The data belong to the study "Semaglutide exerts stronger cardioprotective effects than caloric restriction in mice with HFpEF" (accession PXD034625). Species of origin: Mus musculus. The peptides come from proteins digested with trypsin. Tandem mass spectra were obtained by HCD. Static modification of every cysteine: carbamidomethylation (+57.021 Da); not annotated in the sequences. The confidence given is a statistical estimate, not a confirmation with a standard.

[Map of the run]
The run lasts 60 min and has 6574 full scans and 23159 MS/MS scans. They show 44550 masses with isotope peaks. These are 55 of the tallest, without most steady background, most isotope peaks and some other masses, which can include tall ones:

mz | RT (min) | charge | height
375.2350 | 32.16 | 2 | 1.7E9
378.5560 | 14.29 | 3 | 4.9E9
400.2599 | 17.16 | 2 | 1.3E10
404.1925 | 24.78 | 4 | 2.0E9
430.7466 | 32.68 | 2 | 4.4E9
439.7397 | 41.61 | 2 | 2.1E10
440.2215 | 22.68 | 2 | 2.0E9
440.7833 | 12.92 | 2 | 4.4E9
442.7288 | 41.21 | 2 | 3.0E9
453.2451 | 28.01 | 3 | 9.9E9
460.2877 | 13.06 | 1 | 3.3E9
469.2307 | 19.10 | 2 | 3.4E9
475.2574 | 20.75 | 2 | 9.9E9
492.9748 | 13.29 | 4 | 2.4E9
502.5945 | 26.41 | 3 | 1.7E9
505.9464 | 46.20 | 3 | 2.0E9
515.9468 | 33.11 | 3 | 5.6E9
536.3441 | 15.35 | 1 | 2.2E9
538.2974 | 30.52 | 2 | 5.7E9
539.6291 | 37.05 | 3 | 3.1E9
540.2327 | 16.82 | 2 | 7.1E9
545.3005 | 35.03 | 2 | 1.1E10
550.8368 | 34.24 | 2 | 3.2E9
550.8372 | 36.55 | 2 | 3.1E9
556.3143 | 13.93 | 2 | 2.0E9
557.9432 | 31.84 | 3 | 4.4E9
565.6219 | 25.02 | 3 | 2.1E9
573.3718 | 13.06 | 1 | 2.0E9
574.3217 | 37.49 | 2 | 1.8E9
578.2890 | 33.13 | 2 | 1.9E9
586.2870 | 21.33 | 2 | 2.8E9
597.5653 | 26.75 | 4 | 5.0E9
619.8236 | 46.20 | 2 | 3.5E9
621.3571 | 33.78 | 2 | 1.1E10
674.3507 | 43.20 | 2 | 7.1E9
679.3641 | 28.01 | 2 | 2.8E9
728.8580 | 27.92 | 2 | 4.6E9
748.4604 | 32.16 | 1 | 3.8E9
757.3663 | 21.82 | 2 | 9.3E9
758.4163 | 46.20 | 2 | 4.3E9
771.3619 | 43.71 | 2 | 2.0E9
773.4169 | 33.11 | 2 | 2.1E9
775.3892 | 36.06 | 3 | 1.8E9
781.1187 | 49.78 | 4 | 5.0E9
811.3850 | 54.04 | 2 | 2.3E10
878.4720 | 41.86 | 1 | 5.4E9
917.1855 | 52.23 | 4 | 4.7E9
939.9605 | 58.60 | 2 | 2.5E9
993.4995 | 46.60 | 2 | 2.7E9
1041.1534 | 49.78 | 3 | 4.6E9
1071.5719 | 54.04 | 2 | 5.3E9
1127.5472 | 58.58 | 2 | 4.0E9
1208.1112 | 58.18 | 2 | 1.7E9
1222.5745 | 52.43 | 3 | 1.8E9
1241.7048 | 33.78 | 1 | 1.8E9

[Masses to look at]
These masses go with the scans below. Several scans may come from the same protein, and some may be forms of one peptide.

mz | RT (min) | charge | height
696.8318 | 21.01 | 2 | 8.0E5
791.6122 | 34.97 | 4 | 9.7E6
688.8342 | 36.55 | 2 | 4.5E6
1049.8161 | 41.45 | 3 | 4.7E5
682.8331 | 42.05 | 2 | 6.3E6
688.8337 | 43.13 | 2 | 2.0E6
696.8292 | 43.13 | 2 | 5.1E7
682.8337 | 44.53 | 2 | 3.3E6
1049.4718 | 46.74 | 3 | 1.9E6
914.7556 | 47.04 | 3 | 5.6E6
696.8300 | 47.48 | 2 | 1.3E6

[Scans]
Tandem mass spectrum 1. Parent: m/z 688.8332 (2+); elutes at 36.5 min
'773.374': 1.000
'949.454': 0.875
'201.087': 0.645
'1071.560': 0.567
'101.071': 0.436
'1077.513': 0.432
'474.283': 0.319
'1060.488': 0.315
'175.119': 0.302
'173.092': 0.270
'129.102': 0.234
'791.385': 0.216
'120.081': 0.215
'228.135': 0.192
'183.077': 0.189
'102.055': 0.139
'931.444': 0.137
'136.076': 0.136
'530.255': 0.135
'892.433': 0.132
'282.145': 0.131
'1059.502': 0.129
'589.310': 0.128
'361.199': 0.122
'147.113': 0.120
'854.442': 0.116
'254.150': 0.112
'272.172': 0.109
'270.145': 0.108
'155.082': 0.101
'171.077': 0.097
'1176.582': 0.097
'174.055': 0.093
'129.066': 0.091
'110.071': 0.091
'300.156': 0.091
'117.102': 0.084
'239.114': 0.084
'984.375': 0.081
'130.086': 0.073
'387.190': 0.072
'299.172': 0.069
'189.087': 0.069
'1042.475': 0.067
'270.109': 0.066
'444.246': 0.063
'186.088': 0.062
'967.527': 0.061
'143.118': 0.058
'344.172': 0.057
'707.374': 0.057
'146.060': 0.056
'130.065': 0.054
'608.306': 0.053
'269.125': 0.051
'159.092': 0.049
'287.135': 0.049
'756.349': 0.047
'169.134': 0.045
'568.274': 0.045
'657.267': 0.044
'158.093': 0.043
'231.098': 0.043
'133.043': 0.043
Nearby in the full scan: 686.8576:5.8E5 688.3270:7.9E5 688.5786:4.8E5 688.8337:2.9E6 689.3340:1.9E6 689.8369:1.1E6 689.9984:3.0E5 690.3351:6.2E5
Annotated peaks: 101.071 Imm-Q; 102.055 a1; 158.093 y1-NH3; 159.092 Imm-W; 173.092 a2; 175.119 y1; 183.077 b2-H2O; 186.088 internal QG; 201.087 b2; 228.135 internal VQ; 269.125 internal QGT-H2O; 282.145 b3-H2O; 287.135 internal QGT; 299.172 internal AVQ; 300.156 b3; 344.172 y2-NH3; 361.199 y2; 387.190 y5-H2O++; 474.283 y3; 530.255 y8-H2O++; 568.274 b6-H2O; 589.310 y4; 773.374 y5-H2O; 791.385 y5; 892.433 y6; 931.444 y7-H2O; 949.454 y7; 1059.502 y8-H2O; 1060.488 y8-NH3; 1077.513 y8; 1176.582 y9
Peptide: EAVQGTW(ox)DLWR (probable, 90%)

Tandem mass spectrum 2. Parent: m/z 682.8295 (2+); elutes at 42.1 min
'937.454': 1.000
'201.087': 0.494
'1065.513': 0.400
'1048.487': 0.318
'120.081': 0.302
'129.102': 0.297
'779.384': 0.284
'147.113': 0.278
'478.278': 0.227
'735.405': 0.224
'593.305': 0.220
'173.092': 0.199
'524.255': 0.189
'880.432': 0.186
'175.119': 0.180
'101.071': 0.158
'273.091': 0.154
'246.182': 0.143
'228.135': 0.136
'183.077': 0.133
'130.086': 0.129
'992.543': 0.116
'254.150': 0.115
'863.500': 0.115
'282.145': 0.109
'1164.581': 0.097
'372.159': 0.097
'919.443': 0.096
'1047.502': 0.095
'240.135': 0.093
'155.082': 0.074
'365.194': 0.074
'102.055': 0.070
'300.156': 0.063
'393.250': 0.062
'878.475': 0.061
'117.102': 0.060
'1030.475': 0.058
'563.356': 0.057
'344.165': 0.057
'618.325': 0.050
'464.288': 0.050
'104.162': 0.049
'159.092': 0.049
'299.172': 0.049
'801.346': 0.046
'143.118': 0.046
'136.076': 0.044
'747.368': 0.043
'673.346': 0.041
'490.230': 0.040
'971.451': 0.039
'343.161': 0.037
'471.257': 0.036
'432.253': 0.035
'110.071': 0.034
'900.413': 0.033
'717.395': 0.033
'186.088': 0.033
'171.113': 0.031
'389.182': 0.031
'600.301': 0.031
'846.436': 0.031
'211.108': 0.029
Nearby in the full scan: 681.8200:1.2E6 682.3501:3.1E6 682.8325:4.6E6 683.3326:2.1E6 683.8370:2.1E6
Relative to scan 1, the neutral mass is about 12.01 Da lighter. The peaks in common include that scan's b2, b3 and y1. Shifted by that mass: scan 1's y5 to 779.384, y6 to 880.432, y7 to 937.454, y8 to 1065.513, y9 to 1164.581.
Annotated peaks: 101.071 Imm-Q; 102.055 a1; 143.118 internal AV-CO; 159.092 Imm-W; 171.113 internal AV; 173.092 a2; 175.119 y1; 183.077 b2-H2O; 186.088 internal QG; 201.087 b2; 228.135 internal VQ; 282.145 b3-H2O; 299.172 internal AVQ; 300.156 b3; 365.194 y2; 478.278 y3; 524.255 y8-H2O++; 593.305 y4; 779.384 y5; 880.432 y6; 919.443 y7-H2O; 937.454 y7; 1047.502 y8-H2O; 1048.487 y8-NH3; 1065.513 y8; 1164.581 y9
Peptide: EAVQGTWDLW(kyn)R (probable, 90%)

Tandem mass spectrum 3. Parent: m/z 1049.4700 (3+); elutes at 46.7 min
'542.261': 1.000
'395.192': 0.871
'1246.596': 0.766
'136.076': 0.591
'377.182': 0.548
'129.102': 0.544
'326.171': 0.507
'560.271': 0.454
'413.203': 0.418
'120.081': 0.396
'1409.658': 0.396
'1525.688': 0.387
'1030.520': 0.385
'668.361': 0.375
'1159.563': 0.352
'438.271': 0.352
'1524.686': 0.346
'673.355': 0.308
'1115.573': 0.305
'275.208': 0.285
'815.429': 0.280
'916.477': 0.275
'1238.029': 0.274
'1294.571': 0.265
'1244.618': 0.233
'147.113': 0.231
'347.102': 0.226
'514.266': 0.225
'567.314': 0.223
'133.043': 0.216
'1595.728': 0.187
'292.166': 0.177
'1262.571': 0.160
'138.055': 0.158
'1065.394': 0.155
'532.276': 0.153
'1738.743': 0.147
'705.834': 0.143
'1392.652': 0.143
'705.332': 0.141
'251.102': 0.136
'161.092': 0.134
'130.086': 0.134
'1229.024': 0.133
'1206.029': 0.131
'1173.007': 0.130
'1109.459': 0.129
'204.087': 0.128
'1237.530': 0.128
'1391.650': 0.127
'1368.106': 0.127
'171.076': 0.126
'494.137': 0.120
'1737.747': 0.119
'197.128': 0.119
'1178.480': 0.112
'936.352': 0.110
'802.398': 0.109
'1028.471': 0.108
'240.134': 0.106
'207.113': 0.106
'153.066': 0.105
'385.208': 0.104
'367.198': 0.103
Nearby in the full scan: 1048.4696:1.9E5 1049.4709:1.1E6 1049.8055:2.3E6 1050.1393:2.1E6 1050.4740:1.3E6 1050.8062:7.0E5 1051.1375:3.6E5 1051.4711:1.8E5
Annotated peaks: 120.081 Imm-F; 129.102 y1-H2O; 130.086 y1-NH3; 133.043 Imm-C(cam); 136.076 Imm-Y; 147.113 y1; 197.128 a2; 207.113 b2-H2O; 251.102 internal YS; 275.208 y2; 292.166 internal YK; 326.171 b3; 347.102 internal CAD; 385.208 a4; 395.192 b4-H2O; 413.203 b4; 438.271 y3; 494.137 internal M(ox)CAD; 532.276 a5; 542.261 b5-H2O; 560.271 b5; 567.314 y4; 668.361 y5; 673.355 b6; 705.332 y11++; 705.834 y11++ 13C; 802.398 b7; 815.429 y6; 916.477 y7; 1030.520 y8; 1115.573 b10; 1159.563 y9; 1173.007 y19++; 1229.024 y20-NH3++; 1237.530 y20++; 1238.029 y20++ 13C; 1244.618 b11; 1246.596 y10; 1391.650 b12; 1392.652 b12 13C; 1409.658 y11; 1524.686 y12; 1525.688 y12 13C; 1595.728 y13; 1737.747 b15; 1738.743 b15 13C
Peptide: (pyro)-QLTSFIEKGQEM(ox)CADYSENTFTEYKK (confident, 99%)

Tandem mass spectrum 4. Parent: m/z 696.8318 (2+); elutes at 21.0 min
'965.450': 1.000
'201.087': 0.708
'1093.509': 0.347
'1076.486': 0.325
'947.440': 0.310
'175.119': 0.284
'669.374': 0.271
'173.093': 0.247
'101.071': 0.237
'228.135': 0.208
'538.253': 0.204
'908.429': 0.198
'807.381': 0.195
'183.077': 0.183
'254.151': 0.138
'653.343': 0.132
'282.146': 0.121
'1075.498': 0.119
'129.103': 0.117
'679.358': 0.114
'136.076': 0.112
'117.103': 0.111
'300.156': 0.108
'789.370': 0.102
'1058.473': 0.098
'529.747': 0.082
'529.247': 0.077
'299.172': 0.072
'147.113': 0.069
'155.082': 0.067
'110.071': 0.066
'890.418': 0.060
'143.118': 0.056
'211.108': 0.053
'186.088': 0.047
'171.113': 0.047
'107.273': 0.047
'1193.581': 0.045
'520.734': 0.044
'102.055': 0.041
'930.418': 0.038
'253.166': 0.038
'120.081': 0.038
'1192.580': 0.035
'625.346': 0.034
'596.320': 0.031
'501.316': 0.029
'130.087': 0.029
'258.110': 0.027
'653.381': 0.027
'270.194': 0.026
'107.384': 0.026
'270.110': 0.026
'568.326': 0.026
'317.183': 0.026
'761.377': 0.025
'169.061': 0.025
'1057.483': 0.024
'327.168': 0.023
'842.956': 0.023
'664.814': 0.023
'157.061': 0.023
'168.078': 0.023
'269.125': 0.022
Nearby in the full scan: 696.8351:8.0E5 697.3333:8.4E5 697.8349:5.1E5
Annotated peaks: 101.071 Imm-Q; 102.055 a1; 143.118 internal AV-CO; 171.113 internal AV; 173.093 a2; 175.119 y1; 183.077 b2-H2O; 186.088 internal QG; 201.087 b2; 228.135 internal VQ; 282.146 b3-H2O; 299.172 internal AVQ; 300.156 b3; 538.253 y8-H2O++; 789.370 y5-H2O; 807.381 y5; 890.418 y6-H2O; 908.429 y6; 947.440 y7-H2O; 965.450 y7; 1075.498 y8-H2O; 1076.486 y8-NH3; 1093.509 y8; 1192.580 y9; 1193.581 y9 13C
Peptide: EAVQGTW(diox)DLWR (possible, 45%); or EAVQGTWDLW(diox)R (possible, 45%)

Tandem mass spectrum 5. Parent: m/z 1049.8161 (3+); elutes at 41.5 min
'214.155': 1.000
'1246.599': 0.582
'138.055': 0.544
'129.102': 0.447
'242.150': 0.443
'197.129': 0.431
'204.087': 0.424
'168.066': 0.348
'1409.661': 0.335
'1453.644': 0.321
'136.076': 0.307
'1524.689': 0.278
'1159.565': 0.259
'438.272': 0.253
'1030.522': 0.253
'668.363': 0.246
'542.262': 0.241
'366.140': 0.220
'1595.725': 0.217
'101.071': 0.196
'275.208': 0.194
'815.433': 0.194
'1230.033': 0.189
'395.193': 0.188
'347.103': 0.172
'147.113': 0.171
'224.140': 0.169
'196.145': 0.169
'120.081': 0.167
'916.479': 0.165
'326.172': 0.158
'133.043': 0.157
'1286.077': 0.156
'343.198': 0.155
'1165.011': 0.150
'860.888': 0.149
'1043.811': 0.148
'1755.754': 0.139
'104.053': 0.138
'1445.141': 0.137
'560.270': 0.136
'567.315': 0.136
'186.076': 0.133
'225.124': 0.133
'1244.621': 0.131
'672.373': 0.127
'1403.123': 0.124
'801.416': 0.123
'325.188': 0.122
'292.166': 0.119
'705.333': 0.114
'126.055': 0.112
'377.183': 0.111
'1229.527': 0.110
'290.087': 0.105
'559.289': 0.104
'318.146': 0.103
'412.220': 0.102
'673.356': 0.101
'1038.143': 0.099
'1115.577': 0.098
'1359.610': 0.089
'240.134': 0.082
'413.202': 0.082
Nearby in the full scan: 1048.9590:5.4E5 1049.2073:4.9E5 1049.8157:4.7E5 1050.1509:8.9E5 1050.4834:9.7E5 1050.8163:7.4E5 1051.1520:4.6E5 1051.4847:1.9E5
Against scan 3, the neutral mass is about 1.04 Da heavier. The peaks in common include that scan's y7, y8, y9, y10, y11, y11++, y12 and y13.
Annotated peaks: 101.071 a1; 104.053 Imm-M; 120.081 Imm-F; 129.102 y1-H2O; 133.043 Imm-C(cam); 136.076 Imm-Y; 147.113 y1; 214.155 a2; 224.140 b2-H2O; 225.124 b2-NH3; 242.150 b2; 275.208 y2; 292.166 internal YK; 325.188 b3-H2O; 326.172 b3-NH3; 343.198 b3; 347.103 internal CAD; 412.220 b4-H2O; 413.202 b4-NH3; 438.272 y3; 559.289 b5-H2O; 560.270 b5-NH3; 567.315 y4; 668.363 y5; 672.373 b6-H2O; 673.356 b6-NH3; 705.333 y11++; 801.416 b7-H2O; 815.433 y6; 860.888 b15-H2O++; 916.479 y7; 1030.522 y8; 1043.811 prec-H2O+++; 1115.577 b10-NH3; 1159.565 y9; 1165.011 y19++; 1229.527 y20++; 1230.033 y20++ 13C; 1244.621 b11-NH3; 1246.599 y10; 1286.077 y21++; 1359.610 y22++; 1403.123 y23++; 1409.661 y11; 1445.141 y24-NH3++; 1453.644 y24++; 1524.689 y12; 1595.725 y13; 1755.754 y14
Peptide: QLTSFIEKGQEMCADYSENTFTEYKK (confident, 99%)

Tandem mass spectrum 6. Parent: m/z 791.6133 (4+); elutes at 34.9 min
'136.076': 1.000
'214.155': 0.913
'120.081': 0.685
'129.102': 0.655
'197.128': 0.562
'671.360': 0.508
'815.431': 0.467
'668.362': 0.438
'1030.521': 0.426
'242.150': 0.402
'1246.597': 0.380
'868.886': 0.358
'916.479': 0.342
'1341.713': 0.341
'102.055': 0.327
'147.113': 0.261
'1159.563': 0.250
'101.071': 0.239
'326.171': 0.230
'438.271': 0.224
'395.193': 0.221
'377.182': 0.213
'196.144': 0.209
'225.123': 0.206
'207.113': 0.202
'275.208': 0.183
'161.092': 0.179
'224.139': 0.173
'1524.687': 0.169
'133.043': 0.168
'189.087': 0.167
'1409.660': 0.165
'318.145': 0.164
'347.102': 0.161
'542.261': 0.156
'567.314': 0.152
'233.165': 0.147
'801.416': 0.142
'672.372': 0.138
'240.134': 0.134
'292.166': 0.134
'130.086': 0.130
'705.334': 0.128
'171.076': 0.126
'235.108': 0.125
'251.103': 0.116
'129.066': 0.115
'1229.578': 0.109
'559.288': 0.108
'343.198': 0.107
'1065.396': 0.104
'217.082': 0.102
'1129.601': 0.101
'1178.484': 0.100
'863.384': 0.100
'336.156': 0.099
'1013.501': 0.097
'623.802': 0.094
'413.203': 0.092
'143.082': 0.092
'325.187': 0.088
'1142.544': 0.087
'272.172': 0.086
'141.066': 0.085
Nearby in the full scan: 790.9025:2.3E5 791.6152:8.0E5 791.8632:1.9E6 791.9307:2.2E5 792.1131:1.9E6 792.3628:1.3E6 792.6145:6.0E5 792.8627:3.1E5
Relative to scan 5, this peptide measures about 16.00 Da heavier. Shared peaks include scan 5's y6, y7, y8, y9, y10, y11, y11++ and y12.
Annotated peaks: 101.071 a1; 102.055 Imm-E; 120.081 Imm-F; 129.102 y1-H2O; 130.086 y1-NH3; 133.043 Imm-C(cam); 136.076 Imm-Y; 147.113 y1; 161.092 internal TS-CO; 171.076 internal TS-H2O; 189.087 internal TS; 207.113 internal SF-CO; 214.155 a2; 217.082 internal SE; 224.139 b2-H2O; 225.123 b2-NH3; 235.108 internal SF; 242.150 b2; 251.103 internal YS; 275.208 y2; 292.166 internal YK; 318.145 internal TSF-H2O; 325.187 b3-H2O; 326.171 b3-NH3; 336.156 internal TSF; 343.198 b3; 347.102 internal CAD; 413.203 b4-NH3; 438.271 y3; 559.288 b5-H2O; 567.314 y4; 623.802 y10++; 668.362 y5; 672.372 b6-H2O; 705.334 y11++; 801.416 b7-H2O; 815.431 y6; 868.886 b15-H2O++; 916.479 y7; 1013.501 y8-NH3; 1030.521 y8; 1142.544 y9-NH3; 1159.563 y9; 1229.578 y10-NH3; 1246.597 y10; 1409.660 y11; 1524.687 y12
Peptide: QLTSFIEKGQEM(ox)CADYSENTFTEYKK (confident, 99%)

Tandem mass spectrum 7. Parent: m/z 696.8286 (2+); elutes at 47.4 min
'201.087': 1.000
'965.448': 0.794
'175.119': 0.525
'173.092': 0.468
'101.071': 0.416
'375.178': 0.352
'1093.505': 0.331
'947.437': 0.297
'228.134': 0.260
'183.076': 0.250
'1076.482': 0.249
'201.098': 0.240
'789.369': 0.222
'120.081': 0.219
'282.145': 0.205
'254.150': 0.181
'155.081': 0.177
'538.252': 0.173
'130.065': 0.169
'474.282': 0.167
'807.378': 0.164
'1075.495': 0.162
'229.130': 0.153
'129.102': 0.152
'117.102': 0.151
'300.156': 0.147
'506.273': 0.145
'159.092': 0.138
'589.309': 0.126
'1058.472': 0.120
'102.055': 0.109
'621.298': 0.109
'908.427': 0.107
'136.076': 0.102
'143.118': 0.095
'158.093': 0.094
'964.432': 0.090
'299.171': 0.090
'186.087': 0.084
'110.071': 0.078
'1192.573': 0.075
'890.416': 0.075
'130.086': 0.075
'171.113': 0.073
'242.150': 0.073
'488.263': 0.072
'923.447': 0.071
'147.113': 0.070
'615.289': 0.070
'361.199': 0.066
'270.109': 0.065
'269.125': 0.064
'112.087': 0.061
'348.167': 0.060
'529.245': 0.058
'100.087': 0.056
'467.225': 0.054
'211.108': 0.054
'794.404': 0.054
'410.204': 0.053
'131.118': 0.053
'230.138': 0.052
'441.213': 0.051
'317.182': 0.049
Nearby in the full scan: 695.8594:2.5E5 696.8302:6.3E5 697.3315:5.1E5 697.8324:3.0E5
Against scan 1, this peptide measures about 15.99 Da heavier. Shared peaks include that scan's b2, b3, y1, y2, y3 and y4. Moved by the same mass: that scan's y5 to 807.378, y6 to 908.427, y7 to 965.448, y8 to 1093.505, y9 to 1192.573.
Annotated peaks: 101.071 Imm-Q; 102.055 a1; 112.087 Imm-R-NH3; 143.118 internal AV-CO; 158.093 y1-NH3; 159.092 Imm-W; 171.113 internal AV; 173.092 a2; 175.119 y1; 183.076 b2-H2O; 186.087 internal QG; 201.087 b2; 228.134 internal VQ; 282.145 b3-H2O; 299.171 internal AVQ; 300.156 b3; 361.199 y2; 410.204 b4-H2O; 467.225 b5-H2O; 474.282 y3; 538.252 y8-H2O++; 589.309 y4; 789.369 y5-H2O; 807.378 y5; 890.416 y6-H2O; 908.427 y6; 947.437 y7-H2O; 965.448 y7; 1075.495 y8-H2O; 1076.482 y8-NH3; 1093.505 y8; 1192.573 y9
Peptide: EAVQGTW(diox)DLWR (probable, 85%)

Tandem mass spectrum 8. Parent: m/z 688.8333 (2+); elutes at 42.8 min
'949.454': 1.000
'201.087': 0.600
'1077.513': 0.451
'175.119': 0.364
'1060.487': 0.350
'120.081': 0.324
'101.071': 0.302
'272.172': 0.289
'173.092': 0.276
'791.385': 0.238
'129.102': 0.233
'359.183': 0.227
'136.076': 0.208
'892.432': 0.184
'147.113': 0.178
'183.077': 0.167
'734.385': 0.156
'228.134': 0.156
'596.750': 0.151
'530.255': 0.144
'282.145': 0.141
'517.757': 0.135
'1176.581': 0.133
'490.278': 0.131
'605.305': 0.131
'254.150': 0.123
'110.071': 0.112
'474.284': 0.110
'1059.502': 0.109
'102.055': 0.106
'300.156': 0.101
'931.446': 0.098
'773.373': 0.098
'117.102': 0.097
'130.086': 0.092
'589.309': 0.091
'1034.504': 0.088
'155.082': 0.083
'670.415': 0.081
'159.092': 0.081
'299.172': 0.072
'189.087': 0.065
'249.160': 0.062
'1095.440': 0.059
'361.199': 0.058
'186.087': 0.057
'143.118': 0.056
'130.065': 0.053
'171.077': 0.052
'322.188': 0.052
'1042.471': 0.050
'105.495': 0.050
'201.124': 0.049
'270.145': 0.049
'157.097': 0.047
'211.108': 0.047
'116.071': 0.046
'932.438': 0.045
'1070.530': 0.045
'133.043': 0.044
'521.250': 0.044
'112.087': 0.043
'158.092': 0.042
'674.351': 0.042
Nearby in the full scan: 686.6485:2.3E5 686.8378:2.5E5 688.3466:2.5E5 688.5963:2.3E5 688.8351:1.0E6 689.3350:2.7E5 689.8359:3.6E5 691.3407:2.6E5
The same precursor as scan 1, but 6 min later. The peaks in common include scan 1's y2, y3, y4, y5, y6, y7, y8 and y9.
Annotated peaks: 101.071 Imm-Q; 102.055 a1; 112.087 Imm-R-NH3; 158.092 y1-NH3; 159.092 Imm-W; 173.092 a2; 175.119 y1; 183.077 b2-H2O; 186.087 internal QG; 201.087 b2; 228.134 internal VQ; 282.145 b3-H2O; 299.172 internal AVQ; 300.156 b3; 361.199 y2; 474.284 y3; 530.255 y8-H2O++; 589.309 y4; 773.373 y5-H2O; 791.385 y5; 892.432 y6; 931.446 y7-H2O; 949.454 y7; 1059.502 y8-H2O; 1060.487 y8-NH3; 1077.513 y8; 1176.581 y9
Peptide: EAVQGTW(ox)DLWR (possible, 50%); or EAVQGTWDLW(ox)R (unlikely, 15%)

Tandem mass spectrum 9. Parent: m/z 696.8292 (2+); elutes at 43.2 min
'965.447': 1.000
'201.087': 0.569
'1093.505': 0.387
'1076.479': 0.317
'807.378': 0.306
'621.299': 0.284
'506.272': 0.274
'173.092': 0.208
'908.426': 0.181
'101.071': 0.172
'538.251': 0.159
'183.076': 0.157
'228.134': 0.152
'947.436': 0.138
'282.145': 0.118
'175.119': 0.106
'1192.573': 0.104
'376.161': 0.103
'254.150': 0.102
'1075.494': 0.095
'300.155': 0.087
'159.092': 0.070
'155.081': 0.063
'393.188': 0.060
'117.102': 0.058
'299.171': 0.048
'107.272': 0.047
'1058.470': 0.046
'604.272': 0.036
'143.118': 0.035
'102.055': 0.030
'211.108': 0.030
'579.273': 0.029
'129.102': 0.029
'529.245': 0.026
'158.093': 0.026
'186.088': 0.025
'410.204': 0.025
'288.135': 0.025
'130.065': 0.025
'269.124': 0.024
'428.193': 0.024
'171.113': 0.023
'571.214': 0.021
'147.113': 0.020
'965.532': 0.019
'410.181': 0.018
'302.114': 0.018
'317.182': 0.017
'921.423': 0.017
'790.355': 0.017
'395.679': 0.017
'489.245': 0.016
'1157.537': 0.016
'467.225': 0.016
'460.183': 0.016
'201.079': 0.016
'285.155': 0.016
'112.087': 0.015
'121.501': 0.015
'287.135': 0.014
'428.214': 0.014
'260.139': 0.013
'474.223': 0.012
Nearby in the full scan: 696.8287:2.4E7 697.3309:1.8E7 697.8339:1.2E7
Same precursor as scan 7, but 4 min earlier. A modification may sit on another residue here, which would move the fragments between the two sites. Recurring here: that scan's b2, b3, y1, y5, y6, y7, y8 and y9.
Annotated peaks: 101.071 Imm-Q; 102.055 a1; 112.087 Imm-R-NH3; 143.118 internal AV-CO; 158.093 y1-NH3; 159.092 Imm-W; 171.113 internal AV; 173.092 a2; 175.119 y1; 183.076 b2-H2O; 186.088 internal QG; 201.087 b2; 228.134 internal VQ; 260.139 internal TW-CO; 269.124 internal QGT-H2O; 282.145 b3-H2O; 285.155 internal VQG; 287.135 internal QGT; 288.135 internal TW; 299.171 internal AVQ; 300.155 b3; 302.114 internal WD; 376.161 y2-NH3; 393.188 y2; 395.679 y5-NH3++; 410.204 b4-H2O; 428.214 b4; 460.183 internal GTWD; 467.225 b5-H2O; 474.223 y7-H2O++; 489.245 y3-NH3; 506.272 y3; 538.251 y8-H2O++; 604.272 y4-NH3; 621.299 y4; 790.355 y5-NH3; 807.378 y5; 908.426 y6; 947.436 y7-H2O; 965.447 y7; 1075.494 y8-H2O; 1076.479 y8-NH3; 1093.505 y8; 1192.573 y9
Peptide: EAVQGTWDLW(diox)R (probable, 90%)

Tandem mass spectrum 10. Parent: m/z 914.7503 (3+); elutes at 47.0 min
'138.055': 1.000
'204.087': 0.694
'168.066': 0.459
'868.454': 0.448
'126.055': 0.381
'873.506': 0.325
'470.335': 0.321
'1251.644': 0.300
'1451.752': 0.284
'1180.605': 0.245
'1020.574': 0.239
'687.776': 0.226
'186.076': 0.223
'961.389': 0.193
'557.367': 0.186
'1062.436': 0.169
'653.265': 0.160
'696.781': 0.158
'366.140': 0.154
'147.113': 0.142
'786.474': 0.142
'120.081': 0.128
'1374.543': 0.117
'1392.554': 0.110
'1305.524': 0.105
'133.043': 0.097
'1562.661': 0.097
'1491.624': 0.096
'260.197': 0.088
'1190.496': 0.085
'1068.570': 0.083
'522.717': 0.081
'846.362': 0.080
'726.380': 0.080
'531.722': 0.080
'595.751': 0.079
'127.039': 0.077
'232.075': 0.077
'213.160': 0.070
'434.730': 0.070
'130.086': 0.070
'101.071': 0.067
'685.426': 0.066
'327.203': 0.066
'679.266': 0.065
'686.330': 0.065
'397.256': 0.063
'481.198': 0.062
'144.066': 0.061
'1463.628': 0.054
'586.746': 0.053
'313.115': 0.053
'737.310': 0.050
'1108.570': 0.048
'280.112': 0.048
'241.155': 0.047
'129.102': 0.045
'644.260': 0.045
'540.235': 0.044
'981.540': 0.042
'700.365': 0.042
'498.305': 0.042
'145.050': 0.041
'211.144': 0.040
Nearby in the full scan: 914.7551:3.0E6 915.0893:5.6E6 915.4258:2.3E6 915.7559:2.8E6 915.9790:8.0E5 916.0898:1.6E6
Annotated peaks: 101.071 Imm-Q; 120.081 Imm-F; 129.102 y1-H2O; 130.086 y1-NH3; 133.043 Imm-C(cam); 147.113 y1; 211.144 internal PL; 213.160 a2; 232.075 internal AC; 241.155 b2; 260.197 y2; 397.256 b3; 470.335 y4; 481.198 b7++; 522.717 b8-H2O++; 531.722 b8++; 557.367 y5; 586.746 b9-H2O++; 595.751 b9++; 644.260 b10-H2O++; 653.265 b10++; 685.426 y6; 686.330 b5; 687.776 b11-H2O++; 696.781 b11++; 737.310 b12-H2O++; 786.474 y7; 846.362 b6; 873.506 y8; 961.389 b7; 1020.574 y9; 1062.436 b8; 1180.605 y10; 1190.496 b9; 1251.644 y11; 1305.524 b10; 1374.543 b11-H2O; 1392.554 b11; 1463.628 a12; 1491.624 b12; 1562.661 b13
Peptide: (+26)-TLRECCDTQDSVACFSTQSPLLK (likely, 70%)

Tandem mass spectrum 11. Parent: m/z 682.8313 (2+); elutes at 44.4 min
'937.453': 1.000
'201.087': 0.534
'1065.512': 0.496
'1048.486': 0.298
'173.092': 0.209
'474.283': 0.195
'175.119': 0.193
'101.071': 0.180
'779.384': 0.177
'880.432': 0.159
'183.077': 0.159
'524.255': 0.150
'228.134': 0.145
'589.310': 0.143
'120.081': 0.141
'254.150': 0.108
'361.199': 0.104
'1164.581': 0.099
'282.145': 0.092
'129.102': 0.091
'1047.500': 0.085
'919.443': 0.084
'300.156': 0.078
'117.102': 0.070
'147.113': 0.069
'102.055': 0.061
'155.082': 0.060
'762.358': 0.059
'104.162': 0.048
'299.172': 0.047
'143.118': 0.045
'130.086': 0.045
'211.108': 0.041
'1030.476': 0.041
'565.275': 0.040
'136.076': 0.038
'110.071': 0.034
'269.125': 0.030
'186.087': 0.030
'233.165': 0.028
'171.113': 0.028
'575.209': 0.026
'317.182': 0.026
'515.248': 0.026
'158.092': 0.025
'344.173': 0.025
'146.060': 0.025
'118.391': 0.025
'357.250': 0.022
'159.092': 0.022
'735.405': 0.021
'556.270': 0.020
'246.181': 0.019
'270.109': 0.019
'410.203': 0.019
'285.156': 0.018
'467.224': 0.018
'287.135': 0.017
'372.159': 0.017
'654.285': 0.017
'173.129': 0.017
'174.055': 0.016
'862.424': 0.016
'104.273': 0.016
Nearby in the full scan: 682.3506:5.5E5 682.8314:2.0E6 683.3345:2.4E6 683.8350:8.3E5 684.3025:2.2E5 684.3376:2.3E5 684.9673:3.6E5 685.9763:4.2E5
Same precursor as scan 2, but 2 min later. A modification may sit on another residue here, which would move the fragments between the two sites. Recurring here: that scan's b2, b3, y1, y5, y6, y7, y8 and y9.
Annotated peaks: 101.071 Imm-Q; 102.055 a1; 143.118 internal AV-CO; 158.092 y1-NH3; 159.092 Imm-W; 171.113 internal AV; 173.092 a2; 175.119 y1; 183.077 b2-H2O; 186.087 internal QG; 201.087 b2; 228.134 internal VQ; 269.125 internal QGT-H2O; 282.145 b3-H2O; 285.156 internal VQG; 287.135 internal QGT; 299.172 internal AVQ; 300.156 b3; 344.173 y2-NH3; 361.199 y2; 410.203 b4-H2O; 467.224 b5-H2O; 474.283 y3; 524.255 y8-H2O++; 589.310 y4; 762.358 y5-NH3; 779.384 y5; 862.424 y6-H2O; 880.432 y6; 919.443 y7-H2O; 937.453 y7; 1047.500 y8-H2O; 1048.486 y8-NH3; 1065.512 y8; 1164.581 y9
Peptide: EAVQGTW(kyn)DLWR (probable, 90%)

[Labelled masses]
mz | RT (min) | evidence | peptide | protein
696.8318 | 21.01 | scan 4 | EAVQGTW(diox)DLWR (site uncertain) | Saa4
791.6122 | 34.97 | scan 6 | QLTSFIEKGQEM(ox)CADYSENTFTEYKK | Gc
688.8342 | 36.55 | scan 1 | EAVQGTW(ox)DLWR | Saa4
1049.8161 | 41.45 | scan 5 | QLTSFIEKGQEMCADYSENTFTEYKK | Gc
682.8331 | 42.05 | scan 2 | EAVQGTWDLW(kyn)R | Saa4
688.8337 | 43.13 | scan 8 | EAVQGTW(ox)DLWR (uncertain) | Saa4, if the peptide is right
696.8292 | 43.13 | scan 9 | EAVQGTWDLW(diox)R | Saa4
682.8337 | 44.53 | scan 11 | EAVQGTW(kyn)DLWR | Saa4
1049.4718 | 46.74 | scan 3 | (pyro)-QLTSFIEKGQEM(ox)CADYSENTFTEYKK | Gc
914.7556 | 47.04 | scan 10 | (+26)-TLRECCDTQDSVACFSTQSPLLK (uncertain) | Gc, if the peptide is right
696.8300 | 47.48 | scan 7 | EAVQGTW(diox)DLWR | Saa4